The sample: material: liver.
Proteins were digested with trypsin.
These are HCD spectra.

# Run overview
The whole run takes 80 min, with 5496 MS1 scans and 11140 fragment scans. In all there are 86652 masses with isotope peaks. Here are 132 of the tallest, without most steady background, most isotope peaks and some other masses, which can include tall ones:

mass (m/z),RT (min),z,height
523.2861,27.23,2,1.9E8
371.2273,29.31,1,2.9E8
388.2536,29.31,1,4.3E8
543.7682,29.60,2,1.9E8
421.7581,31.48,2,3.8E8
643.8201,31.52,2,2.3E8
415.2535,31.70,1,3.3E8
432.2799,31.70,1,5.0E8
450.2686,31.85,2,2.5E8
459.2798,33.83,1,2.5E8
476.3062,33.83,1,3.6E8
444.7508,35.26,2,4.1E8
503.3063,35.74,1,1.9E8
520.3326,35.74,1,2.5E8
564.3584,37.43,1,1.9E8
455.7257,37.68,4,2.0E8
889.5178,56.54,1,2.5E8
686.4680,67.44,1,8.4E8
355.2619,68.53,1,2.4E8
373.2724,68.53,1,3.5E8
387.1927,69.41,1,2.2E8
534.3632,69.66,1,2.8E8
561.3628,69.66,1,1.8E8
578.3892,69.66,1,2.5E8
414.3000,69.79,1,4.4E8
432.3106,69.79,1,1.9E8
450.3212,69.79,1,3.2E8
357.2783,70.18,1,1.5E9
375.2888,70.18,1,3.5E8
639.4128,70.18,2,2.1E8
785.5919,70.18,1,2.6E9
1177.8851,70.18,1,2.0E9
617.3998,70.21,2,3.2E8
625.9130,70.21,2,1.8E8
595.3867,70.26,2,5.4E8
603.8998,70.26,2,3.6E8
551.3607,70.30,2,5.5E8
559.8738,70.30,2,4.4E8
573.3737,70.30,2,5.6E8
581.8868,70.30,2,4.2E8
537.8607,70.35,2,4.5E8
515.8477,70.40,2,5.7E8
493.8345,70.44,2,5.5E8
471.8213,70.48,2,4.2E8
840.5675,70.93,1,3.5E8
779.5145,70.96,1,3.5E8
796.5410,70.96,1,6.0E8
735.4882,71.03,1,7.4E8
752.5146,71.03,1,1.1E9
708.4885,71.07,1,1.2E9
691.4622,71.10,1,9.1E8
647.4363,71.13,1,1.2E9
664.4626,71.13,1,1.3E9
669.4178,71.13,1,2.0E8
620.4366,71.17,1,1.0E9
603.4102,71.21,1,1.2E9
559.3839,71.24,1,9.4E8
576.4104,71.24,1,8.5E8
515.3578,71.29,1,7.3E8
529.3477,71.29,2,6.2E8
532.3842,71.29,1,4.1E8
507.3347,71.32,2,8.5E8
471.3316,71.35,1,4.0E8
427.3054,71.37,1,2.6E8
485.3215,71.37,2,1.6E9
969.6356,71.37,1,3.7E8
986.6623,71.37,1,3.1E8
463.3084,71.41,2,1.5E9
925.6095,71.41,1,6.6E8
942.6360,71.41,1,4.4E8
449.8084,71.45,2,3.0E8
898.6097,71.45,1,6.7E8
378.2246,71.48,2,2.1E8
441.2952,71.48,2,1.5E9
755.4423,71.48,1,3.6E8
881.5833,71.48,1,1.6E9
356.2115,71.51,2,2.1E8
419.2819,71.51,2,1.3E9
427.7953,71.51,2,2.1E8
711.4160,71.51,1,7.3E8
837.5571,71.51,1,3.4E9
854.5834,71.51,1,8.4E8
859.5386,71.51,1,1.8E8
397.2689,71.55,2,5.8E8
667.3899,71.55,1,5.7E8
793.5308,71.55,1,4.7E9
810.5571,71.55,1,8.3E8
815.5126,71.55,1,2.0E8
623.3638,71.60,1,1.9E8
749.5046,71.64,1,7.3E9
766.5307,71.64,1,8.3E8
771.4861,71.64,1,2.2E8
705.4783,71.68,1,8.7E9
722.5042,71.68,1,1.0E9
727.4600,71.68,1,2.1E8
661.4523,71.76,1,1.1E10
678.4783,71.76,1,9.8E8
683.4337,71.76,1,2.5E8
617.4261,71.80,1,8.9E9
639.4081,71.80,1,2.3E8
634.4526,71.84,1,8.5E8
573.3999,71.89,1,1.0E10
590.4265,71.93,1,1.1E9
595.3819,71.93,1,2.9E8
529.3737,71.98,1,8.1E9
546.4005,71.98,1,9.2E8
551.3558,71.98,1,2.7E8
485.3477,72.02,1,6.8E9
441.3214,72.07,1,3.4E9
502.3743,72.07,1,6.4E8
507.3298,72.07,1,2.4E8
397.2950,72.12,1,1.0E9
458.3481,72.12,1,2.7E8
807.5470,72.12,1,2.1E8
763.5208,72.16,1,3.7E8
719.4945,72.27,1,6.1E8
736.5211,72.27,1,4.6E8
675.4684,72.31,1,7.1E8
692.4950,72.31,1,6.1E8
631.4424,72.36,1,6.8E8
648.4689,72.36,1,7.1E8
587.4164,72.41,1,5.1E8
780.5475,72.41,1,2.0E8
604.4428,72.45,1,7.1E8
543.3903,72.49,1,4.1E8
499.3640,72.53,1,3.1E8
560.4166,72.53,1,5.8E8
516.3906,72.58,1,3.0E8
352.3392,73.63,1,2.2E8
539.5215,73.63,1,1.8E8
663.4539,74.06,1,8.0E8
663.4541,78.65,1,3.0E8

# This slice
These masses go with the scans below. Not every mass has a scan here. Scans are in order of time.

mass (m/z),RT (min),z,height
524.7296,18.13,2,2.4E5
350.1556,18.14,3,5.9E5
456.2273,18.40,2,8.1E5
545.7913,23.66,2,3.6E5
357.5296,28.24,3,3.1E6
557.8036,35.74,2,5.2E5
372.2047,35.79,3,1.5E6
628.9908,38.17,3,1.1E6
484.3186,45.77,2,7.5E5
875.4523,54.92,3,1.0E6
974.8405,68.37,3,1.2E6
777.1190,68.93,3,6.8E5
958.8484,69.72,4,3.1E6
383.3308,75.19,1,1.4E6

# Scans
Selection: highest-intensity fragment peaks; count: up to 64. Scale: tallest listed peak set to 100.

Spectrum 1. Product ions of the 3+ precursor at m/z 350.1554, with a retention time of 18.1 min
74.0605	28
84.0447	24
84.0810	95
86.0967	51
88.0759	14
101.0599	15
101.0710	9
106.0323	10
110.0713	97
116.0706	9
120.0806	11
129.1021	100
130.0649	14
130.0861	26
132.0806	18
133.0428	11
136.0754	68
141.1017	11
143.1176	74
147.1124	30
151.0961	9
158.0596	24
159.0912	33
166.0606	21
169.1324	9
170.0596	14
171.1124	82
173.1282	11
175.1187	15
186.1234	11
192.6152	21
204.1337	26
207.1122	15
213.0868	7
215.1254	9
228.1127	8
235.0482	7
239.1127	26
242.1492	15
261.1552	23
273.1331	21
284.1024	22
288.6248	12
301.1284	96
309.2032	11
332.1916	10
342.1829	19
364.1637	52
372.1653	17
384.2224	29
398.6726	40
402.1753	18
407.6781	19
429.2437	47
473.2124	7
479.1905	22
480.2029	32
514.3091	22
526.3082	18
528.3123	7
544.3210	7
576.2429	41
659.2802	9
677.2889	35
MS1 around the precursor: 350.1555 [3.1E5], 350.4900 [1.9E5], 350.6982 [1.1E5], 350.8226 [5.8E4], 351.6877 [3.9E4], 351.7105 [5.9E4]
Assignment: AYHTPDC(cam)GK (secure, 99%)
Identified fragments:
74.0605	28	y(1)^2+
84.0447	24	unassigned
84.0810	95	Imm-K-17
86.0967	51	unassigned
88.0759	14	unassigned
101.0599	15	unassigned
101.0710	9	unassigned
106.0323	10	unassigned
110.0713	97	Imm-H
116.0706	9	unassigned
120.0806	11	unassigned
129.1021	100	y(1)-18
130.0649	14	unassigned
130.0861	26	y(1)-17
132.0806	18	unassigned
133.0428	11	Imm-C(cam)
136.0754	68	Imm-Y
141.1017	11	unassigned
143.1176	74	unassigned
147.1124	30	y(1)
151.0961	9	unassigned
158.0596	24	unassigned
159.0912	33	unassigned
166.0606	21	unassigned
169.1324	9	unassigned
170.0596	14	unassigned
171.1124	82	unassigned
173.1282	11	unassigned
175.1187	15	unassigned
186.1234	11	y(2)-18
192.6152	21	unassigned
204.1337	26	y(2)
207.1122	15	a(2)
213.0868	7	unassigned
215.1254	9	unassigned
228.1127	8	unassigned
235.0482	7	unassigned
239.1127	26	unassigned
242.1492	15	unassigned
261.1552	23	unassigned
273.1331	21	unassigned
284.1024	22	unassigned
288.6248	12	y(5)^2+
301.1284	96	unassigned
309.2032	11	unassigned
332.1916	10	unassigned
342.1829	19	unassigned
364.1637	52	y(3)
372.1653	17	b(3)
384.2224	29	unassigned
398.6726	40	y(7)-18^2+
402.1753	18	internal YHT
407.6781	19	y(7)^2+
429.2437	47	unassigned
473.2124	7	b(4)
479.1905	22	y(4)
480.2029	32	y(8)-18^2+
514.3091	22	unassigned
526.3082	18	unassigned
528.3123	7	unassigned
544.3210	7	unassigned
576.2429	41	y(5)
659.2802	9	y(6)-18
677.2889	35	y(6)

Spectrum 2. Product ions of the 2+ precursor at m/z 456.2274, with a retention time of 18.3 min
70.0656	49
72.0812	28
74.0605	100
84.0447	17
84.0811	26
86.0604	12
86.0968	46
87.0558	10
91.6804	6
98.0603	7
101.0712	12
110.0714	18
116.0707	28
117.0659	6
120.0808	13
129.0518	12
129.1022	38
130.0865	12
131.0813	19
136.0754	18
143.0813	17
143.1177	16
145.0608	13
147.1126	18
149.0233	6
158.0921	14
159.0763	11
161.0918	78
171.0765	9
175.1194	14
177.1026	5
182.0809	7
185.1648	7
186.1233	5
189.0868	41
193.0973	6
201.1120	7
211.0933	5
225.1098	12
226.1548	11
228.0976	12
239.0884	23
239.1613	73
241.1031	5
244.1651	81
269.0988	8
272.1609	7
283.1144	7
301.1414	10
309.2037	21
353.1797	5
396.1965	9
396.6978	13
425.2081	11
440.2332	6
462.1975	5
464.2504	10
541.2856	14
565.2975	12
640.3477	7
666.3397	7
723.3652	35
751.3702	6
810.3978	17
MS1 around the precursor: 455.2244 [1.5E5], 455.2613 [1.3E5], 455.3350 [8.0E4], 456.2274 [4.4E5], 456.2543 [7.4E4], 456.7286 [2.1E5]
Assignment: TSGTTGYPK (secure, 99%)
Identified fragments:
70.0656	49	Imm-P
72.0812	28	unassigned
74.0605	100	a(1)
84.0447	17	unassigned
84.0811	26	Imm-K-17
86.0604	12	unassigned
86.0968	46	unassigned
87.0558	10	unassigned
91.6804	6	unassigned
98.0603	7	unassigned
101.0712	12	unassigned
110.0714	18	unassigned
116.0707	28	unassigned
117.0659	6	internal SG-28
120.0808	13	unassigned
129.0518	12	unassigned
129.1022	38	y(1)-18
130.0865	12	y(1)-17
131.0813	19	internal GT-28
136.0754	18	Imm-Y
143.0813	17	unassigned
143.1177	16	unassigned
145.0608	13	internal SG
147.1126	18	y(1)
149.0233	6	unassigned
158.0921	14	unassigned
159.0763	11	internal GT
161.0918	78	a(2)
171.0765	9	b(2)-18
175.1194	14	unassigned
177.1026	5	unassigned
182.0809	7	unassigned
185.1648	7	unassigned
186.1233	5	unassigned
189.0868	41	b(2)
193.0973	6	unassigned
201.1120	7	unassigned
211.0933	5	unassigned
225.1098	12	unassigned
226.1548	11	y(2)-18
228.0976	12	b(3)-18
239.0884	23	unassigned
239.1613	73	unassigned
241.1031	5	unassigned
244.1651	81	y(2)
269.0988	8	unassigned
272.1609	7	unassigned
283.1144	7	unassigned
301.1414	10	unassigned
309.2037	21	unassigned
353.1797	5	y(7)-18^2+
396.1965	9	unassigned
396.6978	13	y(8)-18^2+
425.2081	11	unassigned
440.2332	6	unassigned
462.1975	5	unassigned
464.2504	10	y(4)
541.2856	14	unassigned
565.2975	12	y(5)
640.3477	7	unassigned
666.3397	7	y(6)
723.3652	35	y(7)
751.3702	6	unassigned
810.3978	17	y(8)

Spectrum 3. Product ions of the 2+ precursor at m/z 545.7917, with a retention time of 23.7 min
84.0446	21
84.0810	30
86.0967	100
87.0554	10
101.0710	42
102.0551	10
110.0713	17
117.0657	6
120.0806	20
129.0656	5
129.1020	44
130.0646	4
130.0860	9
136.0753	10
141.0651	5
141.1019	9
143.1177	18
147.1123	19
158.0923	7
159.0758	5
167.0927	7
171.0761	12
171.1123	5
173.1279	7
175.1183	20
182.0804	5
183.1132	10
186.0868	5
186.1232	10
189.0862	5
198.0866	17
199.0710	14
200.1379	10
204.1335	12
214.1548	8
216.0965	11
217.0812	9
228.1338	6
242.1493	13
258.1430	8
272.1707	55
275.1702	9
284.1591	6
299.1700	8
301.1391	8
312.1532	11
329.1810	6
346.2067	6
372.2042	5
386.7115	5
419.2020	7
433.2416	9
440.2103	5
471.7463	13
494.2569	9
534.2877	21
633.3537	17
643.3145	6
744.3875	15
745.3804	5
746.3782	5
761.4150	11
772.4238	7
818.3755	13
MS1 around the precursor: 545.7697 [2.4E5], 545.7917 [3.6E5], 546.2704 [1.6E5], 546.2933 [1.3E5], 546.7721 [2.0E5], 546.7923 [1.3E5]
Assignment: ESIQVTSAQK (secure, 99%)
Identified fragments:
84.0446	21	Imm-E-18
84.0810	30	Imm-K-17
86.0967	100	Imm-L/I
87.0554	10	unassigned
101.0710	42	Imm-Q
102.0551	10	a(1)
110.0713	17	unassigned
117.0657	6	unassigned
120.0806	20	unassigned
129.0656	5	unassigned
129.1020	44	y(1)-18
130.0646	4	unassigned
130.0860	9	y(1)-17
136.0753	10	unassigned
141.0651	5	unassigned
141.1019	9	unassigned
143.1177	18	unassigned
147.1123	19	y(1)
158.0923	7	unassigned
159.0758	5	unassigned
167.0927	7	unassigned
171.0761	12	unassigned
171.1123	5	unassigned
173.1279	7	unassigned
175.1183	20	unassigned
182.0804	5	unassigned
183.1132	10	unassigned
186.0868	5	unassigned
186.1232	10	unassigned
189.0862	5	a(2)
198.0866	17	unassigned
199.0710	14	b(2)-18
200.1379	10	unassigned
204.1335	12	unassigned
214.1548	8	unassigned
216.0965	11	unassigned
217.0812	9	b(2)
228.1338	6	unassigned
242.1493	13	unassigned
258.1430	8	y(2)-17
272.1707	55	unassigned
275.1702	9	y(2)
284.1591	6	unassigned
299.1700	8	unassigned
301.1391	8	unassigned
312.1532	11	b(3)-18
329.1810	6	y(3)-17
346.2067	6	y(3)
372.2042	5	y(7)-18^2+
386.7115	5	unassigned
419.2020	7	unassigned
433.2416	9	y(4)
440.2103	5	b(4)-18
471.7463	13	unassigned
494.2569	9	unassigned
534.2877	21	y(5)
633.3537	17	y(6)
643.3145	6	unassigned
744.3875	15	y(7)-17
745.3804	5	unassigned
746.3782	5	unassigned
761.4150	11	y(7)
772.4238	7	unassigned
818.3755	13	unassigned

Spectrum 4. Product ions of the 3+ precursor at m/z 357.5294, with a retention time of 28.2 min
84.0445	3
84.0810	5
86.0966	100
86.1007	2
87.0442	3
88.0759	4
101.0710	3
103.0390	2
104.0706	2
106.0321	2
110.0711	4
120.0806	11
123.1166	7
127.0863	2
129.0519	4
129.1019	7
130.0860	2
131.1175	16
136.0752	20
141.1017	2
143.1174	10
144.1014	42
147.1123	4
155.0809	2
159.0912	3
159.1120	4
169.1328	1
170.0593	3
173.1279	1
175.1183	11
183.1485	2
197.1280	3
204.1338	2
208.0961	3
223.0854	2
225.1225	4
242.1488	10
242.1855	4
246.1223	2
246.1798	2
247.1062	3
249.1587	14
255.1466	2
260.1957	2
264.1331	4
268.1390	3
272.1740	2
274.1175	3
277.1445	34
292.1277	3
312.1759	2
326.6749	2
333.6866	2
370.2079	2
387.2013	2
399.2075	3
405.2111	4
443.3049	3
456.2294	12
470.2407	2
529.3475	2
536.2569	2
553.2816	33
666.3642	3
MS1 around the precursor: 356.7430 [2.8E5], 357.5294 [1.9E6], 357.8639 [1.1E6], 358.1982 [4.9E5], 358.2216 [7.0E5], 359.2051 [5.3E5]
Assignment: LQYLPGSHR (secure, 99%)
Identified fragments:
84.0445	3	Imm-Q-17
84.0810	5	unassigned
86.0966	100	Imm-L/I
86.1007	2	unassigned
87.0442	3	unassigned
88.0759	4	unassigned
101.0710	3	Imm-Q
103.0390	2	unassigned
104.0706	2	unassigned
106.0321	2	unassigned
110.0711	4	Imm-H
120.0806	11	unassigned
123.1166	7	unassigned
127.0863	2	internal PG-28
129.0519	4	unassigned
129.1019	7	unassigned
130.0860	2	unassigned
131.1175	16	unassigned
136.0752	20	Imm-Y
141.1017	2	unassigned
143.1174	10	unassigned
144.1014	42	unassigned
147.1123	4	unassigned
155.0809	2	internal PG
159.0912	3	unassigned
159.1120	4	unassigned
169.1328	1	unassigned
170.0593	3	unassigned
173.1279	1	unassigned
175.1183	11	y(1)
183.1485	2	unassigned
197.1280	3	unassigned
204.1338	2	unassigned
208.0961	3	unassigned
223.0854	2	unassigned
225.1225	4	b(2)-17
242.1488	10	b(2)
242.1855	4	unassigned
246.1223	2	unassigned
246.1798	2	unassigned
247.1062	3	unassigned
249.1587	14	unassigned
255.1466	2	unassigned
260.1957	2	unassigned
264.1331	4	internal QY-28
268.1390	3	y(5)-18^2+
272.1740	2	unassigned
274.1175	3	unassigned
277.1445	34	y(5)^2+
292.1277	3	internal QY
312.1759	2	y(2)
326.6749	2	unassigned
333.6866	2	y(6)^2+
370.2079	2	unassigned
387.2013	2	b(3)-18
399.2075	3	y(3)
405.2111	4	b(3)
443.3049	3	unassigned
456.2294	12	y(4)
470.2407	2	y(8)-18^2+
529.3475	2	unassigned
536.2569	2	y(5)-17
553.2816	33	y(5)
666.3642	3	y(6)

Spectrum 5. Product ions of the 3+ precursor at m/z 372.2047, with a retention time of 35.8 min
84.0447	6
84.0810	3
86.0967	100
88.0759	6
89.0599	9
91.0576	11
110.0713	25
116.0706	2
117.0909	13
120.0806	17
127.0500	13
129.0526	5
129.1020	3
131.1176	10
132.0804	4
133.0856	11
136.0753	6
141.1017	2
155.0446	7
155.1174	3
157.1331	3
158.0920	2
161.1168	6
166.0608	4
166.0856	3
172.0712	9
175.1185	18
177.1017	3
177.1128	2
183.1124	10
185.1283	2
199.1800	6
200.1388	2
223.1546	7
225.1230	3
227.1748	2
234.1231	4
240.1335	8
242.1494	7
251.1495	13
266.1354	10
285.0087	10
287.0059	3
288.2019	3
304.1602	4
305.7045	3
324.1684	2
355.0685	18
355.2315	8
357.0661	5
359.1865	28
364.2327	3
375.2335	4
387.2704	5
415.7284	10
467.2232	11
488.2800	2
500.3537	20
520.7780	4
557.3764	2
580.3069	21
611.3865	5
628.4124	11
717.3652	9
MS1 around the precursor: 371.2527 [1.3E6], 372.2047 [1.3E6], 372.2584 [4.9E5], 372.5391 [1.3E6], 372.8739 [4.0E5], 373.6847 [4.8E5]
Assignment: GNILHLYER (secure, 99%)
Identified fragments:
84.0447	6	Imm-E-18
84.0810	3	unassigned
86.0967	100	Imm-L/I
88.0759	6	unassigned
89.0599	9	unassigned
91.0576	11	unassigned
110.0713	25	Imm-H
116.0706	2	unassigned
117.0909	13	unassigned
120.0806	17	unassigned
127.0500	13	unassigned
129.0526	5	unassigned
129.1020	3	unassigned
131.1176	10	unassigned
132.0804	4	unassigned
133.0856	11	unassigned
136.0753	6	Imm-Y
141.1017	2	unassigned
155.0446	7	b(2)-17
155.1174	3	unassigned
157.1331	3	unassigned
158.0920	2	y(1)-17
161.1168	6	unassigned
166.0608	4	unassigned
166.0856	3	unassigned
172.0712	9	b(2)
175.1185	18	y(1)
177.1017	3	unassigned
177.1128	2	unassigned
183.1124	10	unassigned
185.1283	2	unassigned
199.1800	6	internal IL-28
200.1388	2	unassigned
223.1546	7	internal LH-28
225.1230	3	unassigned
227.1748	2	internal IL
234.1231	4	unassigned
240.1335	8	unassigned
242.1494	7	unassigned
251.1495	13	internal LH
266.1354	10	unassigned
285.0087	10	unassigned
287.0059	3	unassigned
288.2019	3	unassigned
304.1602	4	y(2)
305.7045	3	unassigned
324.1684	2	unassigned
355.0685	18	unassigned
355.2315	8	unassigned
357.0661	5	unassigned
359.1865	28	y(5)^2+
364.2327	3	internal ILH
375.2335	4	unassigned
387.2704	5	unassigned
415.7284	10	y(6)^2+
467.2232	11	y(3)
488.2800	2	unassigned
500.3537	20	unassigned
520.7780	4	y(8)-17^2+
557.3764	2	unassigned
580.3069	21	y(4)
611.3865	5	unassigned
628.4124	11	unassigned
717.3652	9	y(5)

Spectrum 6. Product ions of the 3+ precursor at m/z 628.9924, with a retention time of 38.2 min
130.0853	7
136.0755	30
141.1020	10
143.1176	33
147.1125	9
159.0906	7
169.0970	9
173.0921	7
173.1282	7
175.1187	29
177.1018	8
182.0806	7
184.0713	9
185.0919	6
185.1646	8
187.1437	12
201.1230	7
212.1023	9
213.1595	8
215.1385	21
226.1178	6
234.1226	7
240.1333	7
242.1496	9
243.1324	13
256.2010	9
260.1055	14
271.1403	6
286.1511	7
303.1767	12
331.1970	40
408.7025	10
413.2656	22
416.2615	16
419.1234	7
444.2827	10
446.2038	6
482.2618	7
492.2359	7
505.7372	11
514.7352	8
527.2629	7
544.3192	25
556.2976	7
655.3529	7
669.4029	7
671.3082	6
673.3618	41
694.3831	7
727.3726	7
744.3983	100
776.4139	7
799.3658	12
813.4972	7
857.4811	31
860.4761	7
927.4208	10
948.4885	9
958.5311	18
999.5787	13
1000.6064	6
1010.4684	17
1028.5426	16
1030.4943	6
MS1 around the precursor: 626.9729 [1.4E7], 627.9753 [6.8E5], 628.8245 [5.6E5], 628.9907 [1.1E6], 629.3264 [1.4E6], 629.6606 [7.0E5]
Assignment: LEFHGSQQTLAEQLQR (secure, 99%)
Identified fragments:
130.0853	7	unassigned
136.0755	30	unassigned
141.1020	10	unassigned
143.1176	33	unassigned
147.1125	9	unassigned
159.0906	7	unassigned
169.0970	9	unassigned
173.0921	7	unassigned
173.1282	7	unassigned
175.1187	29	y(1)
177.1018	8	unassigned
182.0806	7	unassigned
184.0713	9	unassigned
185.0919	6	unassigned
185.1646	8	unassigned
187.1437	12	unassigned
201.1230	7	unassigned
212.1023	9	unassigned
213.1595	8	unassigned
215.1385	21	a(2)
226.1178	6	unassigned
234.1226	7	unassigned
240.1333	7	unassigned
242.1496	9	internal QL
243.1324	13	b(2)
256.2010	9	unassigned
260.1055	14	unassigned
271.1403	6	unassigned
286.1511	7	y(2)-17
303.1767	12	y(2)
331.1970	40	unassigned
408.7025	10	unassigned
413.2656	22	unassigned
416.2615	16	y(3)
419.1234	7	unassigned
444.2827	10	unassigned
446.2038	6	unassigned
482.2618	7	unassigned
492.2359	7	unassigned
505.7372	11	b(9)-18^2+
514.7352	8	b(9)^2+
527.2629	7	b(4)
544.3192	25	y(4)
556.2976	7	unassigned
655.3529	7	y(5)-18
669.4029	7	unassigned
671.3082	6	b(6)
673.3618	41	y(5)
694.3831	7	unassigned
727.3726	7	y(6)-17
744.3983	100	y(6)
776.4139	7	unassigned
799.3658	12	b(7)
813.4972	7	unassigned
857.4811	31	y(7)
860.4761	7	unassigned
927.4208	10	b(8)
948.4885	9	unassigned
958.5311	18	y(8)
999.5787	13	unassigned
1000.6064	6	unassigned
1010.4684	17	b(9)-18
1028.5426	16	unassigned
1030.4943	6	unassigned

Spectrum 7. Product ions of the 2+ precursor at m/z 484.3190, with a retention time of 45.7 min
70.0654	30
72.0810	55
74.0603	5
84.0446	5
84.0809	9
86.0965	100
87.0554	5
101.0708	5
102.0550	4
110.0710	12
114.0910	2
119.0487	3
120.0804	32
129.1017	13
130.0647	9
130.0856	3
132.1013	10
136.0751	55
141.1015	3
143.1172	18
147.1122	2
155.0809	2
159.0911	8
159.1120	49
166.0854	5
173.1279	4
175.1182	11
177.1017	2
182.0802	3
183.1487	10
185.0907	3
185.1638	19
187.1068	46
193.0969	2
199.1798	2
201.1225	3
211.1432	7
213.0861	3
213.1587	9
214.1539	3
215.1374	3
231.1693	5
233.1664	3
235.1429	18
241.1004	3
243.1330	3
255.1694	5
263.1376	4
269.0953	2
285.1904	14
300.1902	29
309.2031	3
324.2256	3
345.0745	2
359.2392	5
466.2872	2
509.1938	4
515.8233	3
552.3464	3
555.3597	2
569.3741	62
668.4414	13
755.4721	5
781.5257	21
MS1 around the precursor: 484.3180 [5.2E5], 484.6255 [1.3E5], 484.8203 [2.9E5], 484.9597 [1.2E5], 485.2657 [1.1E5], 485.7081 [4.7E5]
Assignment: SVLVPLLAR (probable, 95%)
Identified fragments:
70.0654	30	Imm-P
72.0810	55	Imm-V
74.0603	5	unassigned
84.0446	5	unassigned
84.0809	9	unassigned
86.0965	100	Imm-L/I
87.0554	5	unassigned
101.0708	5	unassigned
102.0550	4	unassigned
110.0710	12	unassigned
114.0910	2	unassigned
119.0487	3	unassigned
120.0804	32	unassigned
129.1017	13	unassigned
130.0647	9	unassigned
130.0856	3	unassigned
132.1013	10	unassigned
136.0751	55	unassigned
141.1015	3	unassigned
143.1172	18	unassigned
147.1122	2	unassigned
155.0809	2	unassigned
159.0911	8	unassigned
159.1120	49	a(2)
166.0854	5	unassigned
173.1279	4	unassigned
175.1182	11	y(1)
177.1017	2	unassigned
182.0802	3	unassigned
183.1487	10	internal PL-28
185.0907	3	unassigned
185.1638	19	internal VL-28
187.1068	46	b(2)
193.0969	2	unassigned
199.1798	2	unassigned
201.1225	3	unassigned
211.1432	7	internal PL
213.0861	3	unassigned
213.1587	9	internal VL
214.1539	3	unassigned
215.1374	3	unassigned
231.1693	5	unassigned
233.1664	3	unassigned
235.1429	18	unassigned
241.1004	3	unassigned
243.1330	3	unassigned
255.1694	5	unassigned
263.1376	4	unassigned
269.0953	2	unassigned
285.1904	14	y(5)^2+
300.1902	29	b(3)
309.2031	3	unassigned
324.2256	3	internal PLL
345.0745	2	unassigned
359.2392	5	y(3)
466.2872	2	unassigned
509.1938	4	unassigned
515.8233	3	unassigned
552.3464	3	y(5)-17
555.3597	2	unassigned
569.3741	62	y(5)
668.4414	13	y(6)
755.4721	5	unassigned
781.5257	21	y(7)

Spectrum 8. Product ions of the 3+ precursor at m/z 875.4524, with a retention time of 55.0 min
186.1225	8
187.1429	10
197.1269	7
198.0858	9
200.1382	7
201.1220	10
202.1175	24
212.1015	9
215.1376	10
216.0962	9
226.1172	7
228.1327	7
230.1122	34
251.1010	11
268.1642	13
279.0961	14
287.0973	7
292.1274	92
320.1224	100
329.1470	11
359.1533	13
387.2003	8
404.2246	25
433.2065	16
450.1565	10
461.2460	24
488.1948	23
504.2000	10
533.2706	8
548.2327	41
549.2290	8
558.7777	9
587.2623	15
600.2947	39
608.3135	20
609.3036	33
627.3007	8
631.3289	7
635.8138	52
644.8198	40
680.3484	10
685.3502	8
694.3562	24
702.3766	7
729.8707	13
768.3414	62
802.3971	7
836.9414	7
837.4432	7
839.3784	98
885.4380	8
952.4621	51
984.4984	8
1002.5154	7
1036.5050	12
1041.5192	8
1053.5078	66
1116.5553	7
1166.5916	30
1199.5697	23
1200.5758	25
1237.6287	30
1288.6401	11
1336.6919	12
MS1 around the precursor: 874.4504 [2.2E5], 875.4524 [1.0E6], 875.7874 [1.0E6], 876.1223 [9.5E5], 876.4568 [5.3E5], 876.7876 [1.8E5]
Assignment: (cam)-TAEEVKSTVNTAVALTLAC(cam)FGTQR (favoured, 70%)
Identified fragments:
186.1225	8	unassigned
187.1429	10	internal LT-28
197.1269	7	internal LT-18
198.0858	9	internal NT-18
200.1382	7	unassigned
201.1220	10	internal TV
202.1175	24	a(2)
212.1015	9	b(2)-18
215.1376	10	internal LT
216.0962	9	internal NT
226.1172	7	unassigned
228.1327	7	unassigned
230.1122	34	b(2)
251.1010	11	unassigned
268.1642	13	unassigned
279.0961	14	unassigned
287.0973	7	unassigned
292.1274	92	unassigned
320.1224	100	unassigned
329.1470	11	unassigned
359.1533	13	b(3)
387.2003	8	y(3)-17
404.2246	25	y(3)
433.2065	16	unassigned
450.1565	10	unassigned
461.2460	24	y(4)
488.1948	23	b(4)
504.2000	10	unassigned
533.2706	8	unassigned
548.2327	41	unassigned
549.2290	8	unassigned
558.7777	9	b(10)^2+
587.2623	15	b(5)
600.2947	39	b(11)-18^2+
608.3135	20	y(5)
609.3036	33	b(11)^2+
627.3007	8	unassigned
631.3289	7	unassigned
635.8138	52	b(12)-18^2+
644.8198	40	b(12)^2+
680.3484	10	unassigned
685.3502	8	b(13)-18^2+
694.3562	24	b(13)^2+
702.3766	7	unassigned
729.8707	13	b(14)^2+
768.3414	62	y(6)
802.3971	7	b(7)
836.9414	7	b(16)^2+
837.4432	7	b(16)^2+ 13C
839.3784	98	y(7)
885.4380	8	b(8)-18
952.4621	51	y(8)
984.4984	8	b(9)-18
1002.5154	7	b(9)
1036.5050	12	unassigned
1041.5192	8	unassigned
1053.5078	66	y(9)
1116.5553	7	b(10)
1166.5916	30	y(10)
1199.5697	23	b(11)-18
1200.5758	25	b(11)-17
1237.6287	30	y(11)
1288.6401	11	b(12)
1336.6919	12	y(12)

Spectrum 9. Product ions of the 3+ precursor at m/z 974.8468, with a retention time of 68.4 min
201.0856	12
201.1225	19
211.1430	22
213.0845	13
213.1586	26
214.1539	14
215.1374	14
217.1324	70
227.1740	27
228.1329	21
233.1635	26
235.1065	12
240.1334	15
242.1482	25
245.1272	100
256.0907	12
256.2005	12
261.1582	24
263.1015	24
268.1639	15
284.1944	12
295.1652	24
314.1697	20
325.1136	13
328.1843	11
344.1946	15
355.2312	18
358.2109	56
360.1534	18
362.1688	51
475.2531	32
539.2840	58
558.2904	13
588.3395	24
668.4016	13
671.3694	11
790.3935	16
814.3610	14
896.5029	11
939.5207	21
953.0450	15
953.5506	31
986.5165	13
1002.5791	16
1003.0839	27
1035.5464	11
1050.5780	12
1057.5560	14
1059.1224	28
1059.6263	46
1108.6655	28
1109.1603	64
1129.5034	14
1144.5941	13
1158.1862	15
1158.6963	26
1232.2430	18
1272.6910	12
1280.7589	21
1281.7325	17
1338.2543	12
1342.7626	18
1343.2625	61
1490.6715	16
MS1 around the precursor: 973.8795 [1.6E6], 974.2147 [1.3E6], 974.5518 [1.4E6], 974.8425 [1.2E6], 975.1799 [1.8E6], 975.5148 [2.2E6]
Assignment: FDVLLSDPVASC(cam)GELIAELLQIPFLY (probable, 90%)
Identified fragments:
201.0856	12	unassigned
201.1225	19	unassigned
211.1430	22	unassigned
213.0845	13	unassigned
213.1586	26	unassigned
214.1539	14	unassigned
215.1374	14	unassigned
217.1324	70	unassigned
227.1740	27	unassigned
228.1329	21	unassigned
233.1635	26	unassigned
235.1065	12	a(2)
240.1334	15	unassigned
242.1482	25	unassigned
245.1272	100	unassigned
256.0907	12	unassigned
256.2005	12	unassigned
261.1582	24	unassigned
263.1015	24	b(2)
268.1639	15	unassigned
284.1944	12	unassigned
295.1652	24	y(2)
314.1697	20	unassigned
325.1136	13	unassigned
328.1843	11	unassigned
344.1946	15	unassigned
355.2312	18	unassigned
358.2109	56	unassigned
360.1534	18	unassigned
362.1688	51	b(3)
475.2531	32	b(4)
539.2840	58	y(4)
558.2904	13	unassigned
588.3395	24	b(5)
668.4016	13	unassigned
671.3694	11	unassigned
790.3935	16	b(7)
814.3610	14	unassigned
896.5029	11	unassigned
939.5207	21	unassigned
953.0450	15	unassigned
953.5506	31	unassigned
986.5165	13	b(9)
1002.5791	16	unassigned
1003.0839	27	unassigned
1035.5464	11	unassigned
1050.5780	12	unassigned
1057.5560	14	b(10)
1059.1224	28	unassigned
1059.6263	46	unassigned
1108.6655	28	unassigned
1109.1603	64	unassigned
1129.5034	14	unassigned
1144.5941	13	b(11)
1158.1862	15	unassigned
1158.6963	26	unassigned
1232.2430	18	unassigned
1272.6910	12	unassigned
1280.7589	21	unassigned
1281.7325	17	unassigned
1338.2543	12	unassigned
1342.7626	18	unassigned
1343.2625	61	unassigned
1490.6715	16	b(14)

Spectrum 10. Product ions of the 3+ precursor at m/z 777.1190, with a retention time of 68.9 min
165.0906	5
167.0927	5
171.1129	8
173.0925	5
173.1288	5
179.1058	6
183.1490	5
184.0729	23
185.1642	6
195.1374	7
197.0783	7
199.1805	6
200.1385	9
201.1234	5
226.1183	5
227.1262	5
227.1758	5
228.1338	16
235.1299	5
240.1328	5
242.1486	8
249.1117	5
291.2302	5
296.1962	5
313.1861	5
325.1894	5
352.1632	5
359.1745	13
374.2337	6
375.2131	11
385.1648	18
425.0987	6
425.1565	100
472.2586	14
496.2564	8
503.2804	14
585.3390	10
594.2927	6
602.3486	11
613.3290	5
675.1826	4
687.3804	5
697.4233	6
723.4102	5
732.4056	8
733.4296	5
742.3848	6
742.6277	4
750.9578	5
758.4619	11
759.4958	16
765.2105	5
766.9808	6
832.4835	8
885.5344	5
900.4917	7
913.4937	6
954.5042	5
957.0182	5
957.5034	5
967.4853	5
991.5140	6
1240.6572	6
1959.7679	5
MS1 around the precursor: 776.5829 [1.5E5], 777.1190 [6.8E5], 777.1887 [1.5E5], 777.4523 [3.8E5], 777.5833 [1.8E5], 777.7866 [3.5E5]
Assignment: (cam)-LGMLLFVC(cam)LVAVAAVIVKDQL (probable, 90%)
Identified fragments:
165.0906	5	unassigned
167.0927	5	unassigned
171.1129	8	b(1)
173.0925	5	unassigned
173.1288	5	unassigned
179.1058	6	unassigned
183.1490	5	unassigned
184.0729	23	unassigned
185.1642	6	unassigned
195.1374	7	unassigned
197.0783	7	unassigned
199.1805	6	unassigned
200.1385	9	a(2)
201.1234	5	unassigned
226.1183	5	unassigned
227.1262	5	unassigned
227.1758	5	unassigned
228.1338	16	b(2)
235.1299	5	unassigned
240.1328	5	unassigned
242.1486	8	y(2)-18
249.1117	5	unassigned
291.2302	5	unassigned
296.1962	5	unassigned
313.1861	5	internal AVAA
325.1894	5	unassigned
352.1632	5	unassigned
359.1745	13	b(3)
374.2337	6	unassigned
375.2131	11	unassigned
385.1648	18	unassigned
425.0987	6	unassigned
425.1565	100	unassigned
472.2586	14	b(4)
496.2564	8	unassigned
503.2804	14	y(4)
585.3390	10	b(5)
594.2927	6	unassigned
602.3486	11	y(5)
613.3290	5	unassigned
675.1826	4	unassigned
687.3804	5	unassigned
697.4233	6	y(6)-18
723.4102	5	unassigned
732.4056	8	b(6)
733.4296	5	unassigned
742.3848	6	unassigned
742.6277	4	unassigned
750.9578	5	unassigned
758.4619	11	unassigned
759.4958	16	unassigned
765.2105	5	unassigned
766.9808	6	unassigned
832.4835	8	unassigned
885.5344	5	y(8)
900.4917	7	unassigned
913.4937	6	unassigned
954.5042	5	unassigned
957.0182	5	unassigned
957.5034	5	unassigned
967.4853	5	unassigned
991.5140	6	b(8)
1240.6572	6	unassigned
1959.7679	5	unassigned

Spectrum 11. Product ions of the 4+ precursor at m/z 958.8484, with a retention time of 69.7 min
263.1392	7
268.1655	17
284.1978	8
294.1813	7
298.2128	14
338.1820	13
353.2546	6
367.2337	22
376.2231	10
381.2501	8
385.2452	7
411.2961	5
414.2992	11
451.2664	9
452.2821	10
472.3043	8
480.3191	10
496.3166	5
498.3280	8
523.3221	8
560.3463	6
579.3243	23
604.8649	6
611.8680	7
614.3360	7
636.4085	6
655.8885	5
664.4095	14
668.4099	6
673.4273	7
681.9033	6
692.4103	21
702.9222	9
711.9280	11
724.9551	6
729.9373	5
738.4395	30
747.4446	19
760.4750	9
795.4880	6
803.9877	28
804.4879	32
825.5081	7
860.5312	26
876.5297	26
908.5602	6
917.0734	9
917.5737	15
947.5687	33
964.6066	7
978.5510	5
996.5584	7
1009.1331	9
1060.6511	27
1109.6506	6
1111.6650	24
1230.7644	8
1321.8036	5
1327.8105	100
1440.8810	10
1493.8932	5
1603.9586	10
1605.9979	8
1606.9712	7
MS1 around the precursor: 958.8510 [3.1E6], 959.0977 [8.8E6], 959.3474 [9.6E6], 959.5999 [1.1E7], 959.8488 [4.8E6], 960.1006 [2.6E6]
Assignment: LAISIPNRVFPITALILLALVYLPGILAAILQLYR (secure, 99%)
Identified fragments:
263.1392	7	internal VY
268.1655	17	internal LPG
284.1978	8	internal ALV
294.1813	7	unassigned
298.2128	14	b(3)
338.1820	13	y(2)
353.2546	6	unassigned
367.2337	22	b(4)-18
376.2231	10	internal LVY
381.2501	8	internal LPGI
385.2452	7	b(4)
411.2961	5	internal ALIL
414.2992	11	unassigned
451.2664	9	y(3)
452.2821	10	unassigned
472.3043	8	unassigned
480.3191	10	b(5)-18
496.3166	5	internal PITAL
498.3280	8	b(5)
523.3221	8	internal PGILAA
560.3463	6	unassigned
579.3243	23	y(4)
604.8649	6	b(11)^2+
611.8680	7	unassigned
614.3360	7	unassigned
636.4085	6	unassigned
655.8885	5	unassigned
664.4095	14	y(12)^2+
668.4099	6	unassigned
673.4273	7	unassigned
681.9033	6	unassigned
692.4103	21	y(5)
702.9222	9	b(13)-18^2+
711.9280	11	b(13)^2+
724.9551	6	unassigned
729.9373	5	unassigned
738.4395	30	b(14)-18^2+
747.4446	19	b(14)^2+
760.4750	9	unassigned
795.4880	6	unassigned
803.9877	28	b(15)^2+
804.4879	32	b(15)^2+ 13C
825.5081	7	unassigned
860.5312	26	b(16)^2+
876.5297	26	y(7)
908.5602	6	y(16)^2+
917.0734	9	b(17)^2+
917.5737	15	b(17)^2+ 13C
947.5687	33	y(8)
964.6066	7	unassigned
978.5510	5	unassigned
996.5584	7	unassigned
1009.1331	9	b(19)^2+
1060.6511	27	y(9)
1109.6506	6	unassigned
1111.6650	24	b(10)
1230.7644	8	y(11)
1321.8036	5	b(12)
1327.8105	100	y(12)
1440.8810	10	unassigned
1493.8932	5	b(14)
1603.9586	10	y(14)
1605.9979	8	unassigned
1606.9712	7	b(15)

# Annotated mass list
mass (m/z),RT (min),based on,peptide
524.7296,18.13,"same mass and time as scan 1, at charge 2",AYHTPDC(cam)GK
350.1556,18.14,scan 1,AYHTPDC(cam)GK
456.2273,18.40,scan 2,TSGTTGYPK
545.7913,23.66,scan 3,ESIQVTSAQK
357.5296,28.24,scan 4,LQYLPGSHR
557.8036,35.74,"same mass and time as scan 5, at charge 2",GNILHLYER
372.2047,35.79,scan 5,GNILHLYER
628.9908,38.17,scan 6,LEFHGSQQTLAEQLQR
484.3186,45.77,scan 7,SVLVPLLAR
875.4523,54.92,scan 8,(cam)-TAEEVKSTVNTAVALTLAC(cam)FGTQR (uncertain)
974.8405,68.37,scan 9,FDVLLSDPVASC(cam)GELIAELLQIPFLY
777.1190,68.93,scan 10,(cam)-LGMLLFVC(cam)LVAVAAVIVKDQL
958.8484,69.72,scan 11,LAISIPNRVFPITALILLALVYLPGILAAILQLYR
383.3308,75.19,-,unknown